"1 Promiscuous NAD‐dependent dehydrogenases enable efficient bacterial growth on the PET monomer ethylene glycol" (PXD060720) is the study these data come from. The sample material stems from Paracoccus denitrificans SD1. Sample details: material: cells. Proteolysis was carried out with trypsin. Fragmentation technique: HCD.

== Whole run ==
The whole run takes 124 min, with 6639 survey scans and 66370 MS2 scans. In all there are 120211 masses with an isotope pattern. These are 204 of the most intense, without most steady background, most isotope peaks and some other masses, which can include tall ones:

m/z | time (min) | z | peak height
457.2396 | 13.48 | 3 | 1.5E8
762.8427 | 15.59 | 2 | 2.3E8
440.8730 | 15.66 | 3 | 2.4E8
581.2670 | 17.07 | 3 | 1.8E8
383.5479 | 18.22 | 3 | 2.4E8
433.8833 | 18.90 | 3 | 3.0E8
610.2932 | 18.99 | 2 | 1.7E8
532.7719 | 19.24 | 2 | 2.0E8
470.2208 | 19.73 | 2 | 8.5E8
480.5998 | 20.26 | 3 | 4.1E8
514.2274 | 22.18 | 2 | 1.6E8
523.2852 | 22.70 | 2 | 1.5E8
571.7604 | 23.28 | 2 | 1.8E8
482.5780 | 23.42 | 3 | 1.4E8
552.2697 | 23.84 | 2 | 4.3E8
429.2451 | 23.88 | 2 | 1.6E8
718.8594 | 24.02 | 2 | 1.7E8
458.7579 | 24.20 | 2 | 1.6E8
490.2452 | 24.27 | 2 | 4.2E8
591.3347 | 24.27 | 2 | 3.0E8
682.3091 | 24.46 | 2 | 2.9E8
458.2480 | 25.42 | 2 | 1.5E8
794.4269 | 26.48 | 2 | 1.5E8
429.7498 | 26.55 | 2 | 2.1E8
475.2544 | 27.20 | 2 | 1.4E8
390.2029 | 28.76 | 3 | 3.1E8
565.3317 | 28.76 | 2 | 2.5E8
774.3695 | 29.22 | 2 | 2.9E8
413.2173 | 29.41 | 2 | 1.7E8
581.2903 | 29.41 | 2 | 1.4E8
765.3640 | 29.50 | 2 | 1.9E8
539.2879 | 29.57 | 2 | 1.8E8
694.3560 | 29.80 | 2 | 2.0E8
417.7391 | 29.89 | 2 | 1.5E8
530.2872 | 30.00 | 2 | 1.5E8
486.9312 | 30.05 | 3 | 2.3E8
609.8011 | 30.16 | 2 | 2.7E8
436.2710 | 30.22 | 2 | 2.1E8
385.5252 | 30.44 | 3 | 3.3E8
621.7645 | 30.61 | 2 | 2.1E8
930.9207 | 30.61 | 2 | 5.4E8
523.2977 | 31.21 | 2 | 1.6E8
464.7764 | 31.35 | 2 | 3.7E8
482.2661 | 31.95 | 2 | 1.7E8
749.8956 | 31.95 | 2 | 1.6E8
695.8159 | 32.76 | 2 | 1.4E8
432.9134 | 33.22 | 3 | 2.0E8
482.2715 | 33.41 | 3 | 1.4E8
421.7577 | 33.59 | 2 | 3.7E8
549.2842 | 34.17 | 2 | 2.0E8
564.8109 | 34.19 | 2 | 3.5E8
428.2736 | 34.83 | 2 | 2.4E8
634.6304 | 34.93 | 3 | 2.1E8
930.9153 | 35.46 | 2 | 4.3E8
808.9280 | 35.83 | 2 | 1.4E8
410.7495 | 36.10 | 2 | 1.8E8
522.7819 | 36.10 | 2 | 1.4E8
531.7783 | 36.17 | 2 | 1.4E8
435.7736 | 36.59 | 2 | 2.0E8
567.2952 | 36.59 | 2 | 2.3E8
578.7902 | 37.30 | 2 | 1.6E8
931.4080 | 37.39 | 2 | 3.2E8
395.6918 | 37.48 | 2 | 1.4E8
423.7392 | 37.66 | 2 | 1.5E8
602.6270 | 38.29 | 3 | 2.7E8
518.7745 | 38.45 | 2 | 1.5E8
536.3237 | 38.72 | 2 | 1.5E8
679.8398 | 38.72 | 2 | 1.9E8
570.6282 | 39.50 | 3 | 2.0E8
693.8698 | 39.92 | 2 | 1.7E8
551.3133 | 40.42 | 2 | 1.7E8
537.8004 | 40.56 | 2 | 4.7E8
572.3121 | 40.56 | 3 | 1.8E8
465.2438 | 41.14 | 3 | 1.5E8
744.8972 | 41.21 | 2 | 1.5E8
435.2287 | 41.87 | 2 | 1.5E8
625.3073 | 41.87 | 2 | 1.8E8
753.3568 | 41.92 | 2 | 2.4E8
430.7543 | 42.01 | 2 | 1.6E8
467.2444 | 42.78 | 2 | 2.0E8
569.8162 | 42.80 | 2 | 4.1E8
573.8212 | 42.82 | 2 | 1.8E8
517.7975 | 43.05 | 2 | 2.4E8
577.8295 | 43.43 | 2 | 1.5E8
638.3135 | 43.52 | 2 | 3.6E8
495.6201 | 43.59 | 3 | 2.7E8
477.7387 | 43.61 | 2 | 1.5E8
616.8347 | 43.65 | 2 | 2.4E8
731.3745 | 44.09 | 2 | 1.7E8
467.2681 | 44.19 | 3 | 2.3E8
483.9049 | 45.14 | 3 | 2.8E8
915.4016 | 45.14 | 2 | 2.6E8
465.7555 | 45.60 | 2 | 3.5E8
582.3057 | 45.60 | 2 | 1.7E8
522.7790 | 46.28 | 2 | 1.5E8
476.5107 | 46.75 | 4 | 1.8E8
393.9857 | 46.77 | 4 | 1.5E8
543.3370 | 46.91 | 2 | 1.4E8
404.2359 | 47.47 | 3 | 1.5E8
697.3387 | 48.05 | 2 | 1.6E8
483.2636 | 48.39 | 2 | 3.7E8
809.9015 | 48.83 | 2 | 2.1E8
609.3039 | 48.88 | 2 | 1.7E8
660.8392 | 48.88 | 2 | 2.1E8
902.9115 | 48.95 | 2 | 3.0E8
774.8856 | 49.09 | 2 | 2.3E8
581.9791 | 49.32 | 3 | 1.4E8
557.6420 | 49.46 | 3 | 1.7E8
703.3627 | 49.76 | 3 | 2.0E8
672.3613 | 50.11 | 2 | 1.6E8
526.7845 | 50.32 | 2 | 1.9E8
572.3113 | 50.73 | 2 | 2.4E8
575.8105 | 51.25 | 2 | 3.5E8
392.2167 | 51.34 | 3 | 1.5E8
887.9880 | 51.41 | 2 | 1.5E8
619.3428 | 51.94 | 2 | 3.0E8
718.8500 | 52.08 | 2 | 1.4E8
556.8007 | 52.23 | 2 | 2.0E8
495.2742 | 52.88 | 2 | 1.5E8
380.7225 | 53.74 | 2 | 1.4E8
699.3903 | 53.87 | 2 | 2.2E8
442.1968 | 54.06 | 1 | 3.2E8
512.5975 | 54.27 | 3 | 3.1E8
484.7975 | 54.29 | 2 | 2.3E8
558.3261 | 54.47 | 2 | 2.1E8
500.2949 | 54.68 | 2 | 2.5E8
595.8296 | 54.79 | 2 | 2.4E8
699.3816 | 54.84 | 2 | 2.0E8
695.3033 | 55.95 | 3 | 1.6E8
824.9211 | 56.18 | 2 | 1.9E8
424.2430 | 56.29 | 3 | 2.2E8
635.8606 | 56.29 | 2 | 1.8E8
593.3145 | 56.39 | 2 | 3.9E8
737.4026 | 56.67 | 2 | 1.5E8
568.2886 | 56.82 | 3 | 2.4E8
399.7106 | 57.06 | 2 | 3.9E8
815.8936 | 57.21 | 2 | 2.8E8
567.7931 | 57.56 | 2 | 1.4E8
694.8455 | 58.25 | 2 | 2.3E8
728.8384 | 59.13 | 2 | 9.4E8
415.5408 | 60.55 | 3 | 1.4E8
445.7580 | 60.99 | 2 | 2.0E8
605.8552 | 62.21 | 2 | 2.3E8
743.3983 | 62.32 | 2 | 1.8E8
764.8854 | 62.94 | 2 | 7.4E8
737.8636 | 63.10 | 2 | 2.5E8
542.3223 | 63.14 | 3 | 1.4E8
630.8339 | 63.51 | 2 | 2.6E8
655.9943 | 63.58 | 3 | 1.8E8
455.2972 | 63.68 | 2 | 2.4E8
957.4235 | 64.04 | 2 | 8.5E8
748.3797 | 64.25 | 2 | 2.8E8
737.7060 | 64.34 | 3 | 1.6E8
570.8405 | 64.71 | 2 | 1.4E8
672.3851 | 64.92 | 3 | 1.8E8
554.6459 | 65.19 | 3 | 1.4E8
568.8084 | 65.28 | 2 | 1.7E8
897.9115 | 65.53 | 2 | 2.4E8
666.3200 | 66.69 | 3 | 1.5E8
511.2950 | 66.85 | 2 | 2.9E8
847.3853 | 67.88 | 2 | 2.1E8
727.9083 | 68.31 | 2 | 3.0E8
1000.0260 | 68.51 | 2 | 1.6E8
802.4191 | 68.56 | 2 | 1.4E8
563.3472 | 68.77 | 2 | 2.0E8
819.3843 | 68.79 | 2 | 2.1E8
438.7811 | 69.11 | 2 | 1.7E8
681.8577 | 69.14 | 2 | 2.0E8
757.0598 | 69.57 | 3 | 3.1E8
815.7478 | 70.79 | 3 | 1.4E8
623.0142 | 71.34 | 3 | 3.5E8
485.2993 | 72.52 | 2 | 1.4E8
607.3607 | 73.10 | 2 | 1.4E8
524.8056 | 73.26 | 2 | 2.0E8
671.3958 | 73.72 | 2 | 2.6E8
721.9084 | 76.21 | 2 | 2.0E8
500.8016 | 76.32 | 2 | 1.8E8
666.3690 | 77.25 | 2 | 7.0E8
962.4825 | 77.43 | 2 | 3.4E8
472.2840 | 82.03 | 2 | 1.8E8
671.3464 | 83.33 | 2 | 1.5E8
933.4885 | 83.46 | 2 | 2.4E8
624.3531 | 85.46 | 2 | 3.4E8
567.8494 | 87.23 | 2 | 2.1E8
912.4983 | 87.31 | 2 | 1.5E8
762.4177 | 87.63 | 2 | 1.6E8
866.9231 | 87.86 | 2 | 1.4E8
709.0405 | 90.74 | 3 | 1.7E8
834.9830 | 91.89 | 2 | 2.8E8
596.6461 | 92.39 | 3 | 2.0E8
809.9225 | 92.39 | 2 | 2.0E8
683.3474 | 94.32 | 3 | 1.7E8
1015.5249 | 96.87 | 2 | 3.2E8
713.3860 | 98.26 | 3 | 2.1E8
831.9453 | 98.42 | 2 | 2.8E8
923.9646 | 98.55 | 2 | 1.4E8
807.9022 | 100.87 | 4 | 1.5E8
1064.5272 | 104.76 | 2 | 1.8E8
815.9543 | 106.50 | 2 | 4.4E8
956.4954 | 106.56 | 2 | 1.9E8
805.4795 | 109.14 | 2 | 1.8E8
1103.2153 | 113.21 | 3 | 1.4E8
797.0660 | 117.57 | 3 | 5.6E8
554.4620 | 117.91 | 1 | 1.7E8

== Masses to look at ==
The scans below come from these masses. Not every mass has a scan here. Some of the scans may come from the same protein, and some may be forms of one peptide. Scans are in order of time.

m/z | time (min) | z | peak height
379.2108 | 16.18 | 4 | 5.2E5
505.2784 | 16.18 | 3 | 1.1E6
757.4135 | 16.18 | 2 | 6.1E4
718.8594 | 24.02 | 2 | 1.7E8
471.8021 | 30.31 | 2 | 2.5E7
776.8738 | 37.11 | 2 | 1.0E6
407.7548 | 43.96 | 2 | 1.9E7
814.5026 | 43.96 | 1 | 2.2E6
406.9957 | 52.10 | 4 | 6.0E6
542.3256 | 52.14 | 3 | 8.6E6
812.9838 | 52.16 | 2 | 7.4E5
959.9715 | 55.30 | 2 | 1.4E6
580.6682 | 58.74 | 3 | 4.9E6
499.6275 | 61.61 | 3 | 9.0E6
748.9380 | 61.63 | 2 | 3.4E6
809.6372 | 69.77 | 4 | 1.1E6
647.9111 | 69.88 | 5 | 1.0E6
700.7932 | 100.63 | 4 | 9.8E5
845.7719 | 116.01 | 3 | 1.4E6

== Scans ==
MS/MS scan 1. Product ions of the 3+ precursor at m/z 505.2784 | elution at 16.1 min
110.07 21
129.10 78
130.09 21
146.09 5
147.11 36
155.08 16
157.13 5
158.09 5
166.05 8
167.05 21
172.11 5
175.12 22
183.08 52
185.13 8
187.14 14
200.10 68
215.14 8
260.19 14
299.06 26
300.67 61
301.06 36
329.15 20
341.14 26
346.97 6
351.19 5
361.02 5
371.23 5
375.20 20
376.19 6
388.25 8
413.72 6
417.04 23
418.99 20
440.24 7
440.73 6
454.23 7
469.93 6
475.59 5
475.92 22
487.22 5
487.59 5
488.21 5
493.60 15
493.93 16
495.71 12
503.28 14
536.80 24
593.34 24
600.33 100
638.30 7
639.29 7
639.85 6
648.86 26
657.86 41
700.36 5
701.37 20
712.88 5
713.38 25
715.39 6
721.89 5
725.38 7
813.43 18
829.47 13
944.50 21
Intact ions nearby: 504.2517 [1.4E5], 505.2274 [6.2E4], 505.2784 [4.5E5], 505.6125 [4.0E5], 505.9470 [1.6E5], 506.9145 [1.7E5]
Likeliest peptide: AQELKDKTPDQLK (secure, 99%)
From: Large ribosomal subunit protein uL29 (rpmC, A1B035)
Explained peaks:
110.07 21 ?
129.10 78 y1-H2O+
130.09 21 y1-NH3+
146.09 5 ?
147.11 36 y1+
155.08 16 ?
157.13 5 ?
158.09 5 ?
166.05 8 ?
167.05 21 ?
172.11 5 a2+
175.12 22 ?
183.08 52 b2-NH3+
185.13 8 ?
187.14 14 ?
200.10 68 b2+
215.14 8 ?
260.19 14 y2+
299.06 26 ?
300.67 61 y5++
301.06 36 ?
329.15 20 b3+
341.14 26 int PDQ
346.97 6 ?
351.19 5 y6++
361.02 5 ?
371.23 5 y3-NH3+
375.20 20 ?
376.19 6 ?
388.25 8 y3+
413.72 6 ?
417.04 23 ?
418.99 20 ?
440.24 7 ?
440.73 6 ?
454.23 7 int PDQL
469.93 6 ?
475.59 5 ?
475.92 22 ?
487.22 5 ?
487.59 5 ?
488.21 5 ?
493.60 15 ?
493.93 16 ?
495.71 12 ?
503.28 14 y4+
536.80 24 y9++
593.34 24 y10++
600.33 100 y5+
638.30 7 ?
639.29 7 ?
639.85 6 ?
648.86 26 y11-H2O++
657.86 41 y11++
700.36 5 ?
701.37 20 y6+
712.88 5 ?
713.38 25 y12-NH3++
715.39 6 ?
721.89 5 y12++
725.38 7 ?
813.43 18 b7+
829.47 13 y7+
944.50 21 y8+

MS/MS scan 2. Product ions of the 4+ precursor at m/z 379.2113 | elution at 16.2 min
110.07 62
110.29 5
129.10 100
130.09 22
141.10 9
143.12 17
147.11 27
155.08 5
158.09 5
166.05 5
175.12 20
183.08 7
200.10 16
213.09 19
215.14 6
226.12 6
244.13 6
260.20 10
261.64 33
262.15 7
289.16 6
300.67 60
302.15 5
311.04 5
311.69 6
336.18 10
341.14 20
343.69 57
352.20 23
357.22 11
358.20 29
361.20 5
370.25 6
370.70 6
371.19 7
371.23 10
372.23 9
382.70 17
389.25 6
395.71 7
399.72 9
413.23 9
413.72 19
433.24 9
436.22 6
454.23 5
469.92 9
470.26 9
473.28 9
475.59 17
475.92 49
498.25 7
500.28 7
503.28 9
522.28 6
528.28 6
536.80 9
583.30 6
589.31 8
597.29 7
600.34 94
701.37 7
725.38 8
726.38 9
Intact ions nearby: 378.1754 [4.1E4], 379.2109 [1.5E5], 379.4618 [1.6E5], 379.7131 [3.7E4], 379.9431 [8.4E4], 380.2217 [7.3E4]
Same neutral mass as scan 1, in a different charge state and at about the same time. Shared peaks include that scan's b2+, y1+, y2+, y4+, y5+, y5++ and y9++.
Likeliest peptide: AQELKDKTPDQLK (secure, 99%)
From: Large ribosomal subunit protein uL29 (rpmC, A1B035)
Explained peaks:
110.07 62 ?
110.29 5 ?
129.10 100 y1-H2O+
130.09 22 y1-NH3+
141.10 9 ?
143.12 17 ?
147.11 27 y1+
155.08 5 ?
158.09 5 ?
166.05 5 ?
175.12 20 ?
183.08 7 b2-NH3+
200.10 16 b2+
213.09 19 ?
215.14 6 ?
226.12 6 ?
244.13 6 ?
260.20 10 y2+
261.64 33 ?
262.15 7 ?
289.16 6 ?
300.67 60 y5++
302.15 5 ?
311.04 5 ?
311.69 6 ?
336.18 10 ?
341.14 20 int PDQ
343.69 57 ?
352.20 23 ?
357.22 11 ?
358.20 29 y9+++
361.20 5 ?
370.25 6 ?
370.70 6 ?
371.19 7 ?
371.23 10 y3-NH3+
372.23 9 ?
382.70 17 ?
389.25 6 ?
395.71 7 ?
399.72 9 ?
413.23 9 ?
413.72 19 ?
433.24 9 ?
436.22 6 ?
454.23 5 int PDQL
469.92 9 ?
470.26 9 ?
473.28 9 ?
475.59 17 ?
475.92 49 ?
498.25 7 ?
500.28 7 ?
503.28 9 y4+
522.28 6 ?
528.28 6 ?
536.80 9 y9++
583.30 6 y5-NH3+
589.31 8 ?
597.29 7 ?
600.34 94 y5+
701.37 7 ?
725.38 8 ?
726.38 9 ?

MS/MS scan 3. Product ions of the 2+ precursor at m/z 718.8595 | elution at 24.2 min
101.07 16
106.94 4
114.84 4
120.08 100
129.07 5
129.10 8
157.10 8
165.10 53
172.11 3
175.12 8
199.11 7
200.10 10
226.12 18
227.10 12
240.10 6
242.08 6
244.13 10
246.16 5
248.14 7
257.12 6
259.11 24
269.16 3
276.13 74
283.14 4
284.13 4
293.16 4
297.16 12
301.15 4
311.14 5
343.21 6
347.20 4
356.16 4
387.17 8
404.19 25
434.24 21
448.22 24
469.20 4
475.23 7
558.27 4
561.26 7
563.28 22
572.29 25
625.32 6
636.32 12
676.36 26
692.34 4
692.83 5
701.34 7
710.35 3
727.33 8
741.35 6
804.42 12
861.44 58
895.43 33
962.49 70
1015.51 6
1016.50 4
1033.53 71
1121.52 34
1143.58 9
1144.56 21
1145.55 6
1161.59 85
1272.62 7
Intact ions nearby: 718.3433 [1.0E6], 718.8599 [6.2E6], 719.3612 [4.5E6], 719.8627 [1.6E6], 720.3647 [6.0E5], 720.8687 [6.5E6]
Likeliest peptide: FQQATGQLESTAR (secure, 99%)
From: Large ribosomal subunit protein uL29 (rpmC, A1B035)
Explained peaks:
101.07 16 immonium Q
106.94 4 ?
114.84 4 ?
120.08 100 immonium F
129.07 5 ?
129.10 8 ?
157.10 8 ?
165.10 53 ?
172.11 3 int QA-CO
175.12 8 y1+
199.11 7 ?
200.10 10 int QA
226.12 18 ?
227.10 12 ?
240.10 6 ?
242.08 6 ?
244.13 10 ?
246.16 5 y2+
248.14 7 a2+
257.12 6 int QQ
259.11 24 b2-NH3+
269.16 3 ?
276.13 74 b2+
283.14 4 int QAT-H2O
284.13 4 ?
293.16 4 ?
297.16 12 ?
301.15 4 int QAT
311.14 5 ?
343.21 6 ?
347.20 4 y3+
356.16 4 ?
387.17 8 b3-NH3+
404.19 25 b3+
434.24 21 y4+
448.22 24 ?
469.20 4 ?
475.23 7 b4+
558.27 4 b5-H2O+
561.26 7 ?
563.28 22 y5+
572.29 25 y11-H2O++
625.32 6 ?
636.32 12 y12-H2O++
676.36 26 y6+
692.34 4 ?
692.83 5 ?
701.34 7 ?
710.35 3 precursor-NH3++
727.33 8 ?
741.35 6 ?
804.42 12 y7+
861.44 58 y8+
895.43 33 ?
962.49 70 y9+
1015.51 6 y10-H2O+
1016.50 4 y10-NH3+
1033.53 71 y10+
1121.52 34 ?
1143.58 9 y11-H2O+
1144.56 21 y11-NH3+
1145.55 6 ?
1161.59 85 y11+
1272.62 7 y12-NH3+
Likely co-fragmented peptide: GVSAPEPAGPDDAPR, charge 2, m/z 718.34; its peaks: b2+ 157.10, b3+ 244.13, y3+ 343.21, y7+ 727.33, y9+ 895.43, y11+ 1121.52

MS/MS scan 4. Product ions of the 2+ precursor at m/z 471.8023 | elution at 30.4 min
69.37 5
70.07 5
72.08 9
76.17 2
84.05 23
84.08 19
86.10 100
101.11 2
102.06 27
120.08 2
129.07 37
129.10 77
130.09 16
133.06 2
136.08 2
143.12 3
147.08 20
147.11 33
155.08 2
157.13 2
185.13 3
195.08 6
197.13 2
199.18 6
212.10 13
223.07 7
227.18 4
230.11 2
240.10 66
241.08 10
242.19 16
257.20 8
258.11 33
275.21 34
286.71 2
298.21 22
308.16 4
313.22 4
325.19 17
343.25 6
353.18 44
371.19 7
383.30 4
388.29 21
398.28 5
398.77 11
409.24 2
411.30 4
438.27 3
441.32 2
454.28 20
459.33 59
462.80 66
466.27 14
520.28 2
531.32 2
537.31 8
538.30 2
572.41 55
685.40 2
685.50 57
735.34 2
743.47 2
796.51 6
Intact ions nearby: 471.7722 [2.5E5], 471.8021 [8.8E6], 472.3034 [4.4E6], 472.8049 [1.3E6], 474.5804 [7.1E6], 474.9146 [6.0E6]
Likeliest peptide: EQLLALKK (secure, 99%)
From: Large ribosomal subunit protein uL29 (rpmC, A1B035)
Explained peaks:
69.37 5 ?
70.07 5 ?
72.08 9 ?
76.17 2 ?
84.05 23 immonium E-H2O
84.08 19 immonium K-NH3
86.10 100 immonium L/I
101.11 2 immonium K
102.06 27 a1+
120.08 2 ?
129.07 37 ?
129.10 77 y1-H2O+
130.09 16 y1-NH3+
133.06 2 ?
136.08 2 ?
143.12 3 ?
147.08 20 ?
147.11 33 y1+
155.08 2 ?
157.13 2 int LA-CO
185.13 3 int LA
195.08 6 ?
197.13 2 ?
199.18 6 int LL-CO
212.10 13 ?
223.07 7 ?
227.18 4 int LL
230.11 2 a2+
240.10 66 b2-H2O+
241.08 10 b2-NH3+
242.19 16 int LK
257.20 8 y2-H2O+
258.11 33 b2+
275.21 34 y2+
286.71 2 y5++
298.21 22 int LLA
308.16 4 ?
313.22 4 int ALK
325.19 17 ?
343.25 6 y6++
353.18 44 b3-H2O+
371.19 7 b3+
383.30 4 ?
388.29 21 y3+
398.28 5 ?
398.77 11 y7-NH3++
409.24 2 ?
411.30 4 int LLAL
438.27 3 ?
441.32 2 y4-H2O+
454.28 20 ?
459.33 59 y4+
462.80 66 precursor-H2O++
466.27 14 b4-H2O+
520.28 2 ?
531.32 2 ?
537.31 8 b5-H2O+
538.30 2 ?
572.41 55 y5+
685.40 2 ?
685.50 57 y6+
735.34 2 ?
743.47 2 ?
796.51 6 ?

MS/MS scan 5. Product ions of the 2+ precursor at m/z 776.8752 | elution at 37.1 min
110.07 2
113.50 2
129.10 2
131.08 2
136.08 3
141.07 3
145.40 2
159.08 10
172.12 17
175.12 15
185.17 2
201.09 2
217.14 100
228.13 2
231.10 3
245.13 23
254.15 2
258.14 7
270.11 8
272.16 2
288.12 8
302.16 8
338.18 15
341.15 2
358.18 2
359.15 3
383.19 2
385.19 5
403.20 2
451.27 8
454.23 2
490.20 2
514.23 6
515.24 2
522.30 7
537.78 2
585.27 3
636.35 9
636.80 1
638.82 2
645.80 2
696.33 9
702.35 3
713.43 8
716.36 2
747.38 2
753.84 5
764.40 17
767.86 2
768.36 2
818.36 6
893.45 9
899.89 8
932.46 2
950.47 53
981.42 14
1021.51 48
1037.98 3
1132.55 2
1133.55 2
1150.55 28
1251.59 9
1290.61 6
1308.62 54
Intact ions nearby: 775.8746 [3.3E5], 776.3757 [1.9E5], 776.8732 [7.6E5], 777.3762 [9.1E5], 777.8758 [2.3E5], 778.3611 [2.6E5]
Likeliest peptide: MIGTEAGEQNAIYR (secure, 99%)
From: TRAP transporter small permease protein (Pden_3208, A1B6Z5)
Explained peaks:
110.07 2 ?
113.50 2 ?
129.10 2 ?
131.08 2 int GT-CO
136.08 3 immonium Y
141.07 3 int GT-H2O
145.40 2 ?
159.08 10 int GT
172.12 17 ?
175.12 15 y1+
185.17 2 ?
201.09 2 int EA
217.14 100 a2+
228.13 2 ?
231.10 3 int TE
245.13 23 b2+
254.15 2 int IGT-H2O
258.14 7 ?
270.11 8 int GTE-H2O
272.16 2 int IGT
288.12 8 int GTE
302.16 8 b3+
338.18 15 y2+
341.15 2 ?
358.18 2 ?
359.15 3 int GTEA
383.19 2 ?
385.19 5 b4-H2O+
403.20 2 b4+
451.27 8 y3+
454.23 2 ?
490.20 2 ?
514.23 6 b5-H2O+
515.24 2 ?
522.30 7 y4+
537.78 2 ?
585.27 3 b6-H2O+
636.35 9 y5+
636.80 1 ?
638.82 2 ?
645.80 2 y12-H2O++
696.33 9 ?
702.35 3 y13-H2O++
713.43 8 ?
716.36 2 ?
747.38 2 y6-NH3+
753.84 5 ?
764.40 17 y6+
767.86 2 precursor-H2O++
768.36 2 precursor-NH3++
818.36 6 ?
893.45 9 y7+
899.89 8 ?
932.46 2 y8-H2O+
950.47 53 y8+
981.42 14 ?
1021.51 48 y9+
1037.98 3 ?
1132.55 2 y10-H2O+
1133.55 2 y10-H2O+ iso1
1150.55 28 y10+
1251.59 9 y11+
1290.61 6 y12-H2O+
1308.62 54 y12+

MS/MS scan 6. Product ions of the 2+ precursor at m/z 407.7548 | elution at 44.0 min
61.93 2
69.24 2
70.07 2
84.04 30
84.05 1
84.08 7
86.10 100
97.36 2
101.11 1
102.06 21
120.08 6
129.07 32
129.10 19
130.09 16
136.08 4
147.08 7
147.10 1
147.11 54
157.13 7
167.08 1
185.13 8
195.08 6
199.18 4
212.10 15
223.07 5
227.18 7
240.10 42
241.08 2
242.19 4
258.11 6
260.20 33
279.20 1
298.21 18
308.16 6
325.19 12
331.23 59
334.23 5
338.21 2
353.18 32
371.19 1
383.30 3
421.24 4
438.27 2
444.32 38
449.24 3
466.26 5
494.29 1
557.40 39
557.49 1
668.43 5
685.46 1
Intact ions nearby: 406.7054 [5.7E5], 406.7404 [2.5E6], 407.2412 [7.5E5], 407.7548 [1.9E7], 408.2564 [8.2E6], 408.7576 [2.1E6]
Compared with scan 4, the neutral mass is about 128.10 Da lighter. Recurring here: scan 4's b2+, b3+ and y1+. Moved by the same mass, divided by the ion's charge: that scan's y3+ to 260.20 (y2+ here), y4+ to 331.23 (y3+ here), y5+ to 444.32 (y4+ here), y6+ to 557.40 (y5+ here), y6++ to 279.20 (y5++ here).
Likeliest peptide: EQLLALK (secure, 99%)
From: Large ribosomal subunit protein uL29 (rpmC, A1B035)
Explained peaks:
61.93 2 ?
69.24 2 ?
70.07 2 ?
84.04 30 immonium E-H2O
84.05 1 ?
84.08 7 immonium K-NH3
86.10 100 immonium L/I
97.36 2 ?
101.11 1 immonium K
102.06 21 a1+
120.08 6 ?
129.07 32 ?
129.10 19 y1-H2O+
130.09 16 y1-NH3+
136.08 4 ?
147.08 7 ?
147.10 1 ?
147.11 54 y1+
157.13 7 int LA-CO
167.08 1 ?
185.13 8 int LA
195.08 6 ?
199.18 4 int LL-CO
212.10 15 ?
223.07 5 ?
227.18 7 int LL
240.10 42 b2-H2O+
241.08 2 b2-NH3+
242.19 4 y2-H2O+
258.11 6 b2+
260.20 33 y2+
279.20 1 y5++
298.21 18 int LLA
308.16 6 ?
325.19 12 ?
331.23 59 y3+
334.23 5 ?
338.21 2 ?
353.18 32 b3-H2O+
371.19 1 b3+
383.30 3 ?
421.24 4 ?
438.27 2 ?
444.32 38 y4+
449.24 3 ?
466.26 5 b4-H2O+
494.29 1 ?
557.40 39 y5+
557.49 1 ?
668.43 5 y6-NH3+
685.46 1 y6+

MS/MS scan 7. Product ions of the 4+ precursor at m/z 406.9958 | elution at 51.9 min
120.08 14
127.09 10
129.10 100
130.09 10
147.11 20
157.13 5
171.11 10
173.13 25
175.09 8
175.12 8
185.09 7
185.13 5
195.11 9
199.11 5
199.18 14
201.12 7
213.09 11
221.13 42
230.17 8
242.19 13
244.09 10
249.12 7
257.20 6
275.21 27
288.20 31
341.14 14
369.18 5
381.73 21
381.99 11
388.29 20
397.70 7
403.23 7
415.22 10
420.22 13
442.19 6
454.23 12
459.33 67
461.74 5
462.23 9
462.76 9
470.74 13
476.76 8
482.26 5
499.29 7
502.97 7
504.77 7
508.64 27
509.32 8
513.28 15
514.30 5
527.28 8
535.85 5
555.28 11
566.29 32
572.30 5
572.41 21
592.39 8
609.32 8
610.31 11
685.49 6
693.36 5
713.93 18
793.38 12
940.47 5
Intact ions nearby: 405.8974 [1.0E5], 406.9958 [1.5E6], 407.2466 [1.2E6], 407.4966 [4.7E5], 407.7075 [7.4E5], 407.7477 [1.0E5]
Relative to scan 4, this peptide measures about 682.36 Da heavier. Shared peaks include that scan's y1+, y2+, y3+, y4+, y5+ and y6+. Shifted by that mass: that scan's b2+ to 940.47 (b8+ here).
Likeliest peptide: TPDQLKEQLLALKK (secure, 99%)
From: Large ribosomal subunit protein uL29 (rpmC, A1B035)
Explained peaks:
120.08 14 ?
127.09 10 ?
129.10 100 y1-H2O+
130.09 10 y1-NH3+
147.11 20 y1+
157.13 5 ?
171.11 10 a2+
173.13 25 ?
175.09 8 ?
175.12 8 ?
185.09 7 ?
185.13 5 ?
195.11 9 ?
199.11 5 b2+
199.18 14 ?
201.12 7 ?
213.09 11 ?
221.13 42 ?
230.17 8 y4++
242.19 13 ?
244.09 10 ?
249.12 7 ?
257.20 6 y2-H2O+
275.21 27 y2+
288.20 31 ?
341.14 14 int PDQ
369.18 5 ?
381.73 21 y13++++
381.99 11 y13++++ iso1
388.29 20 y3+
397.70 7 b7-H2O++
403.23 7 ?
415.22 10 ?
420.22 13 ?
442.19 6 b4+
454.23 12 int PDQL
459.33 67 y4+
461.74 5 b8-H2O++
462.23 9 b8-NH3++
462.76 9 ?
470.74 13 b8++
476.76 8 ?
482.26 5 ?
499.29 7 int QLKE
502.97 7 ?
504.77 7 ?
508.64 27 y13+++
509.32 8 ?
513.28 15 ?
514.30 5 ?
527.28 8 b9++
535.85 5 y9++
555.28 11 b5+
566.29 32 ?
572.30 5 ?
572.41 21 y5+
592.39 8 y10++
609.32 8 ?
610.31 11 ?
685.49 6 y6+
693.36 5 ?
713.93 18 y12++
793.38 12 ?
940.47 5 b8+

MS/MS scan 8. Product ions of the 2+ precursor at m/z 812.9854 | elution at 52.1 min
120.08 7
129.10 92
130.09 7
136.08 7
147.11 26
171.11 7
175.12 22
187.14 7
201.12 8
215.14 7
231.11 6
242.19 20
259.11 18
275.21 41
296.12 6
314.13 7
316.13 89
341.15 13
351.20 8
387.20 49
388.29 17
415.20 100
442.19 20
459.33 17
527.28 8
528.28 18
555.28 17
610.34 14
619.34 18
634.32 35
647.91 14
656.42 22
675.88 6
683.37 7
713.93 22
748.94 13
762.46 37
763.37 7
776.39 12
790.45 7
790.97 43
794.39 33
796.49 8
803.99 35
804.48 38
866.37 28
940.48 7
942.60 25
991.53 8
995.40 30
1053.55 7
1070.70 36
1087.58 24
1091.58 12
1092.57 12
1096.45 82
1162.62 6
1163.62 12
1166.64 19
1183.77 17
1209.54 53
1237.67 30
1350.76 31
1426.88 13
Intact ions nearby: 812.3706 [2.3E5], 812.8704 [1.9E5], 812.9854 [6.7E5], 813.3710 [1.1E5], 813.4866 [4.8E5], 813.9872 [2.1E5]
The same neutral mass as scan 7, at another charge and at about the same time. Shared peaks include scan 7's b5+, b8+, b9++, y1+, y2+, y3+, y4+ and y12++.
Likeliest peptide: TPDQLKEQLLALKK (secure, 99%)
From: Large ribosomal subunit protein uL29 (rpmC, A1B035)
Explained peaks:
120.08 7 ?
129.10 92 y1-H2O+
130.09 7 y1-NH3+
136.08 7 ?
147.11 26 y1+
171.11 7 a2+
175.12 22 ?
187.14 7 ?
201.12 8 ?
215.14 7 ?
231.11 6 ?
242.19 20 int LK
259.11 18 ?
275.21 41 y2+
296.12 6 b3-H2O+
314.13 7 b3+
316.13 89 ?
341.15 13 int PDQ
351.20 8 ?
387.20 49 ?
388.29 17 y3+
415.20 100 ?
442.19 20 b4+
459.33 17 y4+
527.28 8 b9++
528.28 18 ?
555.28 17 b5+
610.34 14 b11-H2O++
619.34 18 b11++
634.32 35 ?
647.91 14 y11-NH3++
656.42 22 y11++
675.88 6 b12++
683.37 7 b6+
713.93 22 y12++
748.94 13 ?
762.46 37 y13++
763.37 7 ?
776.39 12 ?
790.45 7 ?
790.97 43 ?
794.39 33 b7-H2O+
796.49 8 ?
803.99 35 precursor-H2O++
804.48 38 precursor-NH3++
866.37 28 ?
940.48 7 b8+
942.60 25 y8+
991.53 8 ?
995.40 30 ?
1053.55 7 b9+
1070.70 36 y9+
1087.58 24 ?
1091.58 12 ?
1092.57 12 ?
1096.45 82 ?
1162.62 6 ?
1163.62 12 ?
1166.64 19 b10+
1183.77 17 y10+
1209.54 53 ?
1237.67 30 b11+
1350.76 31 b12+
1426.88 13 y12+

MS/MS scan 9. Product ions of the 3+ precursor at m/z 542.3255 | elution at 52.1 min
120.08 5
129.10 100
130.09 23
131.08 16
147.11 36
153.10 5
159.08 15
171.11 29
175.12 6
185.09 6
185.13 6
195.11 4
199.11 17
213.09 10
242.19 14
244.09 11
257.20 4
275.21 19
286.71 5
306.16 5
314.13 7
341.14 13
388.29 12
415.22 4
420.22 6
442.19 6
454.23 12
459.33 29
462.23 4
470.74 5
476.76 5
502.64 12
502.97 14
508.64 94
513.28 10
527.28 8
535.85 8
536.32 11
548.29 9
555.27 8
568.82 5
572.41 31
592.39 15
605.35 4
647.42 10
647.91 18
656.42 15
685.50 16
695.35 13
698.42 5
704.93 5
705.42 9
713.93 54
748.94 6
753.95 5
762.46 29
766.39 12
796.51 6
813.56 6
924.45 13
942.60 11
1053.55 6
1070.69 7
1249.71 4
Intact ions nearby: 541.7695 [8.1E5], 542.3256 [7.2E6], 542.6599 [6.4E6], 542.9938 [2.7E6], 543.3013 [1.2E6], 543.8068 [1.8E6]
Same neutral mass as scan 7, at another charge and at about the same time. Recurring here: scan 7's y3+, y4+, y5+, y6+, y9++, y10++, y12++ and y13+++.
Likeliest peptide: TPDQLKEQLLALKK (secure, 99%)
From: Large ribosomal subunit protein uL29 (rpmC, A1B035)
Explained peaks:
120.08 5 ?
129.10 100 y1-H2O+
130.09 23 y1-NH3+
131.08 16 ?
147.11 36 y1+
153.10 5 ?
159.08 15 ?
171.11 29 a2+
175.12 6 ?
185.09 6 int PD-CO
185.13 6 int LA
195.11 4 ?
199.11 17 b2+
213.09 10 int PD
242.19 14 int LK
244.09 11 int DQ
257.20 4 y2-H2O+
275.21 19 y2+
286.71 5 y5++
306.16 5 ?
314.13 7 b3+
341.14 13 int PDQ
388.29 12 y3+
415.22 4 ?
420.22 6 ?
442.19 6 b4+
454.23 12 int PDQL
459.33 29 y4+
462.23 4 b8-NH3++
470.74 5 b8++
476.76 5 ?
502.64 12 ?
502.97 14 ?
508.64 94 y13+++
513.28 10 ?
527.28 8 b9++
535.85 8 y9++
536.32 11 precursor-H2O+++
548.29 9 ?
555.27 8 b5+
568.82 5 ?
572.41 31 y5+
592.39 15 y10++
605.35 4 ?
647.42 10 y11-H2O++
647.91 18 y11-NH3++
656.42 15 y11++
685.50 16 y6+
695.35 13 ?
698.42 5 ?
704.93 5 y12-H2O++
705.42 9 y12-NH3++
713.93 54 y12++
748.94 6 ?
753.95 5 y13-NH3++
762.46 29 y13++
766.39 12 ?
796.51 6 ?
813.56 6 y7+
924.45 13 ?
942.60 11 y8+
1053.55 6 b9+
1070.69 7 y9+
1249.71 4 ?

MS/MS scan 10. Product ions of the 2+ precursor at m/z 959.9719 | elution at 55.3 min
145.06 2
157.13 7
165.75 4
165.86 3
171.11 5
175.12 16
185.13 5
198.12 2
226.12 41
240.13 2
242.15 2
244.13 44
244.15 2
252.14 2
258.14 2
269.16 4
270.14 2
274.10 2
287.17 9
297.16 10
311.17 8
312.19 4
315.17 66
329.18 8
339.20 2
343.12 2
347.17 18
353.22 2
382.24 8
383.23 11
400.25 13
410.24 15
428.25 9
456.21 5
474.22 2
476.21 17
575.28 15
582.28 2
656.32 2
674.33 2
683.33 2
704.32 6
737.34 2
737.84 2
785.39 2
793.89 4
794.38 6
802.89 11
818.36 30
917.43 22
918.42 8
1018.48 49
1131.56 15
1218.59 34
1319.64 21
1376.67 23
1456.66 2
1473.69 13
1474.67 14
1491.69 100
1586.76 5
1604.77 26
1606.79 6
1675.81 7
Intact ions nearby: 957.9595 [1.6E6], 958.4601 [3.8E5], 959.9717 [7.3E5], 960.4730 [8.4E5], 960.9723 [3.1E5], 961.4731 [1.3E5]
Likeliest peptide: GSVALN[+0.9840]GTSLTVNEVEGDR (secure, 99%)
From: Riboflavin synthase (Pden_1557, A1B2B3)
Explained peaks:
145.06 2 b2+
157.13 7 int AL-CO
165.75 4 ?
165.86 3 ?
171.11 5 int VA
175.12 16 y1+
185.13 5 int AL
198.12 2 ?
226.12 41 b3-H2O+
240.13 2 int SVA-H2O
242.15 2 ?
244.13 44 b3+
244.15 2 ?
252.14 2 ?
258.14 2 int SVA
269.16 4 ?
270.14 2 ?
274.10 2 int N[+0.9840]GT
287.17 9 a4+
297.16 10 b4-H2O+
311.17 8 ?
312.19 4 ?
315.17 66 b4+
329.18 8 ?
339.20 2 ?
343.12 2 ?
347.17 18 y3+
353.22 2 ?
382.24 8 ?
383.23 11 ?
400.25 13 a5+
410.24 15 b5-H2O+
428.25 9 b5+
456.21 5 ?
474.22 2 ?
476.21 17 y4+
575.28 15 y5+
582.28 2 b7-H2O+
656.32 2 ?
674.33 2 ?
683.33 2 b8-H2O+
704.32 6 y6+
737.34 2 y14-H2O++
737.84 2 y14-NH3++
785.39 2 ?
793.89 4 y15-H2O++
794.38 6 y15-NH3++
802.89 11 y15++
818.36 30 y7+
917.43 22 y8+
918.42 8 ?
1018.48 49 y9+
1131.56 15 y10+
1218.59 34 y11+
1319.64 21 y12+
1376.67 23 y13+
1456.66 2 ?
1473.69 13 y14-H2O+
1474.67 14 y14-NH3+
1491.69 100 y14+
1586.76 5 y15-H2O+
1604.77 26 y15+
1606.79 6 ?
1675.81 7 y16+

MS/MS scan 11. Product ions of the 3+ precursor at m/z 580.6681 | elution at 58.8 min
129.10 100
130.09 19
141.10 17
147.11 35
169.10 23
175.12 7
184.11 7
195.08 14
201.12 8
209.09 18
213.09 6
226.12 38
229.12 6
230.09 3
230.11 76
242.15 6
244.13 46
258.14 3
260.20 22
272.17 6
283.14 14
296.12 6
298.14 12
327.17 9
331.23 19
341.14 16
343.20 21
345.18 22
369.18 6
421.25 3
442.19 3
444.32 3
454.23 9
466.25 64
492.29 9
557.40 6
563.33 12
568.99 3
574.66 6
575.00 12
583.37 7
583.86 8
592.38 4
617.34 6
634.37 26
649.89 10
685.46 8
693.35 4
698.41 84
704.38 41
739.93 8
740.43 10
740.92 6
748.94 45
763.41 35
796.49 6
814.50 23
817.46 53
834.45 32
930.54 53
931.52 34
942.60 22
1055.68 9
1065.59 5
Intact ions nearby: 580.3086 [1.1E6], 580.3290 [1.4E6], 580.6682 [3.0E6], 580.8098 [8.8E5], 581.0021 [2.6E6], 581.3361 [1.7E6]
Against scan 6, the neutral mass is about 925.49 Da heavier. Recurring here: that scan's y1+, y2+, y3+, y4+, y5+ and y6+.
Likeliest peptide: DKTPDQLKEQLLALK (secure, 99%)
From: Large ribosomal subunit protein uL29 (rpmC, A1B035)
Explained peaks:
129.10 100 y1-H2O+
130.09 19 y1-NH3+
141.10 17 ?
147.11 35 y1+
169.10 23 ?
175.12 7 ?
184.11 7 ?
195.08 14 ?
201.12 8 ?
209.09 18 ?
213.09 6 ?
226.12 38 b2-H2O+
229.12 6 ?
230.09 3 ?
230.11 76 ?
242.15 6 ?
244.13 46 b2+
258.14 3 ?
260.20 22 y2+
272.17 6 ?
283.14 14 ?
296.12 6 ?
298.14 12 ?
327.17 9 b3-H2O+
331.23 19 y3+
341.14 16 int PDQ
343.20 21 ?
345.18 22 b3+
369.18 6 ?
421.25 3 ?
442.19 3 int TPDQ
444.32 3 y4+
454.23 9 int PDQL
466.25 64 ?
492.29 9 ?
557.40 6 y5+
563.33 12 ?
568.99 3 ?
574.66 6 precursor-H2O+++
575.00 12 precursor-NH3+++
583.37 7 y10-H2O++
583.86 8 y10-NH3++
592.38 4 y10++
617.34 6 ?
634.37 26 ?
649.89 10 y11++
685.46 8 y6+
693.35 4 ?
698.41 84 y12++
704.38 41 ?
739.93 8 y13-H2O++
740.43 10 y13-NH3++
740.92 6 ?
748.94 45 y13++
763.41 35 ?
796.49 6 y7-H2O+
814.50 23 y7+
817.46 53 ?
834.45 32 ?
930.54 53 ?
931.52 34 ?
942.60 22 y8+
1055.68 9 y9+
1065.59 5 ?

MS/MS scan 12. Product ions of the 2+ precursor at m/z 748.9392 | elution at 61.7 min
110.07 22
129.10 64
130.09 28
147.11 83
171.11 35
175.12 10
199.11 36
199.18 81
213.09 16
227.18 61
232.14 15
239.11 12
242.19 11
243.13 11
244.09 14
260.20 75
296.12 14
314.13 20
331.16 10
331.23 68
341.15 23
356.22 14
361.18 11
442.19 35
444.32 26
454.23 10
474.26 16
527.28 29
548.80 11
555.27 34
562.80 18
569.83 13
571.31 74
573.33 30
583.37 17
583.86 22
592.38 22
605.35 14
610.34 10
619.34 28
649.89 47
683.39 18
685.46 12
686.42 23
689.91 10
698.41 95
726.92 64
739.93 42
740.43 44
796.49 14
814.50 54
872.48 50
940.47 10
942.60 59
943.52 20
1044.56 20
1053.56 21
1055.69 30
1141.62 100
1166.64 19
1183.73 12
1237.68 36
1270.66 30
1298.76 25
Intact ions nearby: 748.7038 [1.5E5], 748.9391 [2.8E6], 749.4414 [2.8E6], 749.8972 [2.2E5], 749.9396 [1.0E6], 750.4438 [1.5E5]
Against scan 7, this peptide measures about 128.09 Da lighter. Shared peaks include scan 7's b2+, b4+, b5+, b8+, b9++ and y1+. Shifted by that mass, divided by the ion's charge: that scan's y3+ to 260.20 (y2+ here), y4+ to 331.23 (y3+ here), y5+ to 444.32 (y4+ here), y12++ to 649.89 (y11++ here).
Likeliest peptide: TPDQLKEQLLALK (secure, 99%)
From: Large ribosomal subunit protein uL29 (rpmC, A1B035)
Explained peaks:
110.07 22 ?
129.10 64 y1-H2O+
130.09 28 y1-NH3+
147.11 83 y1+
171.11 35 a2+
175.12 10 ?
199.11 36 b2+
199.18 81 ?
213.09 16 int PD
227.18 61 ?
232.14 15 ?
239.11 12 ?
242.19 11 y2-H2O+
243.13 11 ?
244.09 14 int DQ
260.20 75 y2+
296.12 14 b3-H2O+
314.13 20 b3+
331.16 10 ?
331.23 68 y3+
341.15 23 int PDQ
356.22 14 ?
361.18 11 ?
442.19 35 b4+
444.32 26 y4+
454.23 10 int PDQL
474.26 16 ?
527.28 29 b9++
548.80 11 ?
555.27 34 b5+
562.80 18 ?
569.83 13 ?
571.31 74 ?
573.33 30 ?
583.37 17 y10-H2O++
583.86 22 y10-NH3++
592.38 22 y10++
605.35 14 ?
610.34 10 b11-H2O++
619.34 28 b11++
649.89 47 y11++
683.39 18 ?
685.46 12 y6+
686.42 23 ?
689.91 10 y12-NH3++
698.41 95 y12++
726.92 64 ?
739.93 42 precursor-H2O++
740.43 44 precursor-NH3++
796.49 14 y7-H2O+
814.50 54 y7+
872.48 50 ?
940.47 10 b8+
942.60 59 y8+
943.52 20 ?
1044.56 20 ?
1053.56 21 b9+
1055.69 30 y9+
1141.62 100 ?
1166.64 19 b10+
1183.73 12 y10+
1237.68 36 b11+
1270.66 30 ?
1298.76 25 y11+
Likely co-fragmented peptide: LIEPTAGEIVIEGR, charge 2, m/z 748.92; its peaks: y1+ 175.12, b2+ 227.18, y2+ 232.14, b3+ 356.22, y3+ 361.18, y4+ 474.26, y5+ 573.33, y6+ 686.42, y8+ 872.48, y9+ 943.52, y11+ 1141.62, y12+ 1270.66

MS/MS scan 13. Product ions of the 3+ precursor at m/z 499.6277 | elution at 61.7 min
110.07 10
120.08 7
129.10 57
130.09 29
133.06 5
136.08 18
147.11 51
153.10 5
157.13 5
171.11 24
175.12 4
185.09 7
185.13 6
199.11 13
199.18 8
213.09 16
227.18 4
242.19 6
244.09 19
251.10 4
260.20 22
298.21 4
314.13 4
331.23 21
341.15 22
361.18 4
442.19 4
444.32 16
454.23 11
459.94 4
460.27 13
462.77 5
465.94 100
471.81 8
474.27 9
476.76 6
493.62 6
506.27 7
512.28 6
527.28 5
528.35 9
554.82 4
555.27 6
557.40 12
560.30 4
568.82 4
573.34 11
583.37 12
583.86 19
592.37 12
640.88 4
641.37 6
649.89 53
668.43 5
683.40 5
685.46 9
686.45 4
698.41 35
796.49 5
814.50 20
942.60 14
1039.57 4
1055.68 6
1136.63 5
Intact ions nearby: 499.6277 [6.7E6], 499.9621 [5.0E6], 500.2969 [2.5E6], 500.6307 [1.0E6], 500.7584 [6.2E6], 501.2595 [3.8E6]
The same neutral mass as scan 12, in a different charge state and at about the same time. The peaks in common include scan 12's y4+, y6+, y7+, y8+, y9+, y10++, y11++ and y12++.
Likeliest peptide: TPDQLKEQLLALK (secure, 99%)
From: Large ribosomal subunit protein uL29 (rpmC, A1B035)
Explained peaks:
110.07 10 ?
120.08 7 ?
129.10 57 y1-H2O+
130.09 29 y1-NH3+
133.06 5 ?
136.08 18 ?
147.11 51 y1+
153.10 5 ?
157.13 5 int LA-CO
171.11 24 a2+
175.12 4 ?
185.09 7 int PD-CO
185.13 6 int LA
199.11 13 b2+
199.18 8 int LL-CO
213.09 16 int PD
227.18 4 int LL
242.19 6 y2-H2O+
244.09 19 int DQ
251.10 4 ?
260.20 22 y2+
298.21 4 int LLA
314.13 4 b3+
331.23 21 y3+
341.15 22 int PDQ
361.18 4 ?
442.19 4 b4+
444.32 16 y4+
454.23 11 int PDQL
459.94 4 ?
460.27 13 ?
462.77 5 ?
465.94 100 y12+++
471.81 8 y8++
474.27 9 ?
476.76 6 ?
493.62 6 precursor-H2O+++
506.27 7 ?
512.28 6 ?
527.28 5 b9++
528.35 9 y9++
554.82 4 ?
555.27 6 ?
557.40 12 y5+
560.30 4 ?
568.82 4 ?
573.34 11 ?
583.37 12 y10-H2O++
583.86 19 y10-NH3++
592.37 12 y10++
640.88 4 y11-H2O++
641.37 6 y11-NH3++
649.89 53 y11++
668.43 5 y6-NH3+
683.40 5 ?
685.46 9 y6+
686.45 4 ?
698.41 35 y12++
796.49 5 y7-H2O+
814.50 20 y7+
942.60 14 y8+
1039.57 4 ?
1055.68 6 y9+
1136.63 5 ?

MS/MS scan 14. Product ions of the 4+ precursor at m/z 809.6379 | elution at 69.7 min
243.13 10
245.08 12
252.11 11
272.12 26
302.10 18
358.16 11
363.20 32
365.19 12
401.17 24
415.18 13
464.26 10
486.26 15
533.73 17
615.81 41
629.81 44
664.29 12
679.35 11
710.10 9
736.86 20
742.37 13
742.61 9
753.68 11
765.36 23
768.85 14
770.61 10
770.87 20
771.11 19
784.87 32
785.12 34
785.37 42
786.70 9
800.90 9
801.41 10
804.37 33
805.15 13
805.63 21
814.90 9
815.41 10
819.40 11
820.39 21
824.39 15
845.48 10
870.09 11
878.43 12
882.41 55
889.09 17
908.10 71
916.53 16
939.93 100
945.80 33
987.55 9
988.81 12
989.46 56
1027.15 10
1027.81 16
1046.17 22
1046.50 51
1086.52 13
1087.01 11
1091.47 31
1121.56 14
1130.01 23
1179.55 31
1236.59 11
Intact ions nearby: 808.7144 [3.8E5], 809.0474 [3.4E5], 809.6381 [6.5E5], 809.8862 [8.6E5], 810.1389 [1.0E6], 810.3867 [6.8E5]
Likeliest peptide: VGDELGGHIVSGHVDGVAVIEEMRDEGDSTR (secure, 99%)
From: Riboflavin synthase (Pden_1557, A1B2B3)
Explained peaks:
243.13 10 int EL
245.08 12 int DE
252.11 11 int GGH
272.12 26 b3+
302.10 18 int GDE
358.16 11 int DEL
363.20 32 y3+
365.19 12 int LGGH
401.17 24 b4+
415.18 13 int GDEL
464.26 10 ?
486.26 15 ?
533.73 17 y9++
615.81 41 ?
629.81 44 b13++
664.29 12 y6+
679.35 11 b14++
710.10 9 ?
736.86 20 b15++
742.37 13 ?
742.61 9 ?
753.68 11 y21+++
765.36 23 b8+
768.85 14 y13++
770.61 10 y29++++
770.87 20 y29++++ iso1
771.11 19 ?
784.87 32 y30++++
785.12 34 y30++++ iso1
785.37 42 y30++++ iso2
786.70 9 y22+++
800.90 9 ?
801.41 10 ?
804.37 33 y14++
805.15 13 precursor-H2O++++
805.63 21 ?
814.90 9 b17++
815.41 10 b17++ iso1
819.40 11 ?
820.39 21 ?
824.39 15 y23+++
845.48 10 ?
870.09 11 y24+++
878.43 12 b9+
882.41 55 y16++
889.09 17 y25+++
908.10 71 y26+++
916.53 16 ?
939.93 100 y17++
945.80 33 y27+++
987.55 9 ?
988.81 12 y28+++
989.46 56 y18++
1027.15 10 y29+++
1027.81 16 ?
1046.17 22 y30+++
1046.50 51 y30+++ iso1
1086.52 13 ?
1087.01 11 ?
1091.47 31 ?
1121.56 14 b12+
1130.01 23 y21++
1179.55 31 y22++
1236.59 11 ?

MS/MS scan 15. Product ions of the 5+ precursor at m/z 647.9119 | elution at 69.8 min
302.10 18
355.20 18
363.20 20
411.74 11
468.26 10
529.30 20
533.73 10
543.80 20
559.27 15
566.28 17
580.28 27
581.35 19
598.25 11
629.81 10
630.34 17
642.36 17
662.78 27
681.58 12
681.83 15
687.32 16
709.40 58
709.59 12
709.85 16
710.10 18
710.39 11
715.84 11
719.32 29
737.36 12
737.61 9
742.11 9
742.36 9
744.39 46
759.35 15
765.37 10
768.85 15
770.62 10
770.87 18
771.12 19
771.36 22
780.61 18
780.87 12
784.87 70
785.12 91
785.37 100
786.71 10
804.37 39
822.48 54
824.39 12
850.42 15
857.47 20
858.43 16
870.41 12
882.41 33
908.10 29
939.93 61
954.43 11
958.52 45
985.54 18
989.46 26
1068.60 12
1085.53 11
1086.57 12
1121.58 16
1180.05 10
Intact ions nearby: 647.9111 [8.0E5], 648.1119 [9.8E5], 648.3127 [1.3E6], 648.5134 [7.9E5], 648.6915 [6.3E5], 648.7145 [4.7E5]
Same neutral mass as scan 14, in a different charge state and at about the same time. Recurring here: scan 14's y13++, y14++, y16++, y17++, y18++, y22+++, y23+++ and y26+++.
Likeliest peptide: VGDELGGHIVSGHVDGVAVIEEMRDEGDSTR (secure, 99%)
From: Riboflavin synthase (Pden_1557, A1B2B3)
Explained peaks:
302.10 18 int GDE
355.20 18 ?
363.20 20 y3+
411.74 11 ?
468.26 10 ?
529.30 20 ?
533.73 10 y9++
543.80 20 ?
559.27 15 ?
566.28 17 ?
580.28 27 ?
581.35 19 ?
598.25 11 y10++
629.81 10 b13++
630.34 17 ?
642.36 17 ?
662.78 27 y11++
681.58 12 ?
681.83 15 ?
687.32 16 ?
709.40 58 ?
709.59 12 ?
709.85 16 ?
710.10 18 ?
710.39 11 ?
715.84 11 ?
719.32 29 y12++
737.36 12 ?
737.61 9 ?
742.11 9 ?
742.36 9 ?
744.39 46 ?
759.35 15 ?
765.37 10 b16++
768.85 15 y13++
770.62 10 ?
770.87 18 ?
771.12 19 ?
771.36 22 ?
780.61 18 ?
780.87 12 ?
784.87 70 ?
785.12 91 ?
785.37 100 ?
786.71 10 y22+++
804.37 39 y14++
822.48 54 ?
824.39 12 y23+++
850.42 15 b18++
857.47 20 ?
858.43 16 ?
870.41 12 ?
882.41 33 y16++
908.10 29 y26+++
939.93 61 y17++
954.43 11 ?
958.52 45 ?
985.54 18 ?
989.46 26 y18++
1068.60 12 ?
1085.53 11 b22++
1086.57 12 ?
1121.58 16 ?
1180.05 10 ?

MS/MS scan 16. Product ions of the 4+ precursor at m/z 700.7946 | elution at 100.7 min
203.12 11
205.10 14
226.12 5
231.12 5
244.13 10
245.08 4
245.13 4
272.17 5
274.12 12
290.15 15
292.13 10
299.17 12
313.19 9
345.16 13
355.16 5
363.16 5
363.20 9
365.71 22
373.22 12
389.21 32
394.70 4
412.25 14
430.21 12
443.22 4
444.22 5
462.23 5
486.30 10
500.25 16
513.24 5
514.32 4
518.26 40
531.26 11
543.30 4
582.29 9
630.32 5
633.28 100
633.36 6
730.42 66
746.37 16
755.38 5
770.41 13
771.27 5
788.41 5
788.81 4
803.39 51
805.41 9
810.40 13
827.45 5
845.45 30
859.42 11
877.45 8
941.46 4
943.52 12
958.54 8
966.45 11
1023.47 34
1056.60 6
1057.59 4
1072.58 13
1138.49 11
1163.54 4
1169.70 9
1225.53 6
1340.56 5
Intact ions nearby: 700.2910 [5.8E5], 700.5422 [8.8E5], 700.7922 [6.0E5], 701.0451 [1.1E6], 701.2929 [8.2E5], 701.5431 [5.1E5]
Likeliest peptide: not identified

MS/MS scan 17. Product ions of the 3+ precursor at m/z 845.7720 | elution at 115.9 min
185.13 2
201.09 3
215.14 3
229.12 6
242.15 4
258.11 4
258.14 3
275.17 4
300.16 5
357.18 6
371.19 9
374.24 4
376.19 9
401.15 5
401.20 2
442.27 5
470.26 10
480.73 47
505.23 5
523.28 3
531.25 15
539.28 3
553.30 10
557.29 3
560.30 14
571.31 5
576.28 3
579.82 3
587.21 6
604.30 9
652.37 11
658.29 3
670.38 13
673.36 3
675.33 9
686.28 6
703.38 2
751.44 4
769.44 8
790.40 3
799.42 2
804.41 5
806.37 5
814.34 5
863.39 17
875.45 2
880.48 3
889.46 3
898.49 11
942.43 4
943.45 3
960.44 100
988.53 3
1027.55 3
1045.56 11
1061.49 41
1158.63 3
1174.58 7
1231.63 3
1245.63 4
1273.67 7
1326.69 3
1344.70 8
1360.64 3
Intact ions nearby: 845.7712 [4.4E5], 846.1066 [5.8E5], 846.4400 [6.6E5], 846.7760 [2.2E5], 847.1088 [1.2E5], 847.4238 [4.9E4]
Likeliest peptide: no reliable match

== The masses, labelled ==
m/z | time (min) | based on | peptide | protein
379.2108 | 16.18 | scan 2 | AQELKDKTPDQLK | rpmC
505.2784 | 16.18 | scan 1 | AQELKDKTPDQLK | rpmC
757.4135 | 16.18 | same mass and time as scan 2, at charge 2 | AQELKDKTPDQLK | rpmC
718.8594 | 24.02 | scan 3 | FQQATGQLESTAR | rpmC
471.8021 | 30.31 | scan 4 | EQLLALKK | rpmC
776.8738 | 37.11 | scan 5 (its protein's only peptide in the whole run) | MIGTEAGEQNAIYR | TRAP transporter small permease protein (A1B6Z5) (rests on one peptide)
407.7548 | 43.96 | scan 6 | EQLLALK | rpmC
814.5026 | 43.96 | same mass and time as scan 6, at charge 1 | EQLLALK | rpmC
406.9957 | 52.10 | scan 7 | TPDQLKEQLLALKK | rpmC
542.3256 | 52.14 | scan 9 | TPDQLKEQLLALKK | rpmC
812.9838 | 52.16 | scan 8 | TPDQLKEQLLALKK | rpmC
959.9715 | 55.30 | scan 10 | GSVALN[+0.9840]GTSLTVNEVEGDR | Riboflavin synthase (A1B2B3)
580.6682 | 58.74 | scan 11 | DKTPDQLKEQLLALK | rpmC
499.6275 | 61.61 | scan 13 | TPDQLKEQLLALK | rpmC
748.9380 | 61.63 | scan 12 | TPDQLKEQLLALK | rpmC
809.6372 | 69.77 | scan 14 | VGDELGGHIVSGHVDGVAVIEEMRDEGDSTR | Riboflavin synthase (A1B2B3)
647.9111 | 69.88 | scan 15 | VGDELGGHIVSGHVDGVAVIEEMRDEGDSTR | Riboflavin synthase (A1B2B3)
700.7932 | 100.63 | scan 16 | unassigned | -
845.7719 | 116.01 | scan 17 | unassigned | -

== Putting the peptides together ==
- Scans 1, 2, 3, 4, 6, 7, 8, 9, 11, 12 and 13: 7 peptides of Large ribosomal subunit protein uL29 (rpmC, A1B035). These scans cover residues 27-47 and 54-66 of its 92 residues.
- Scans 10, 14 and 15: 2 peptides of Riboflavin synthase (Pden_1557, A1B2B3). These scans cover residues 90-120 and 137-155 of its 197 residues.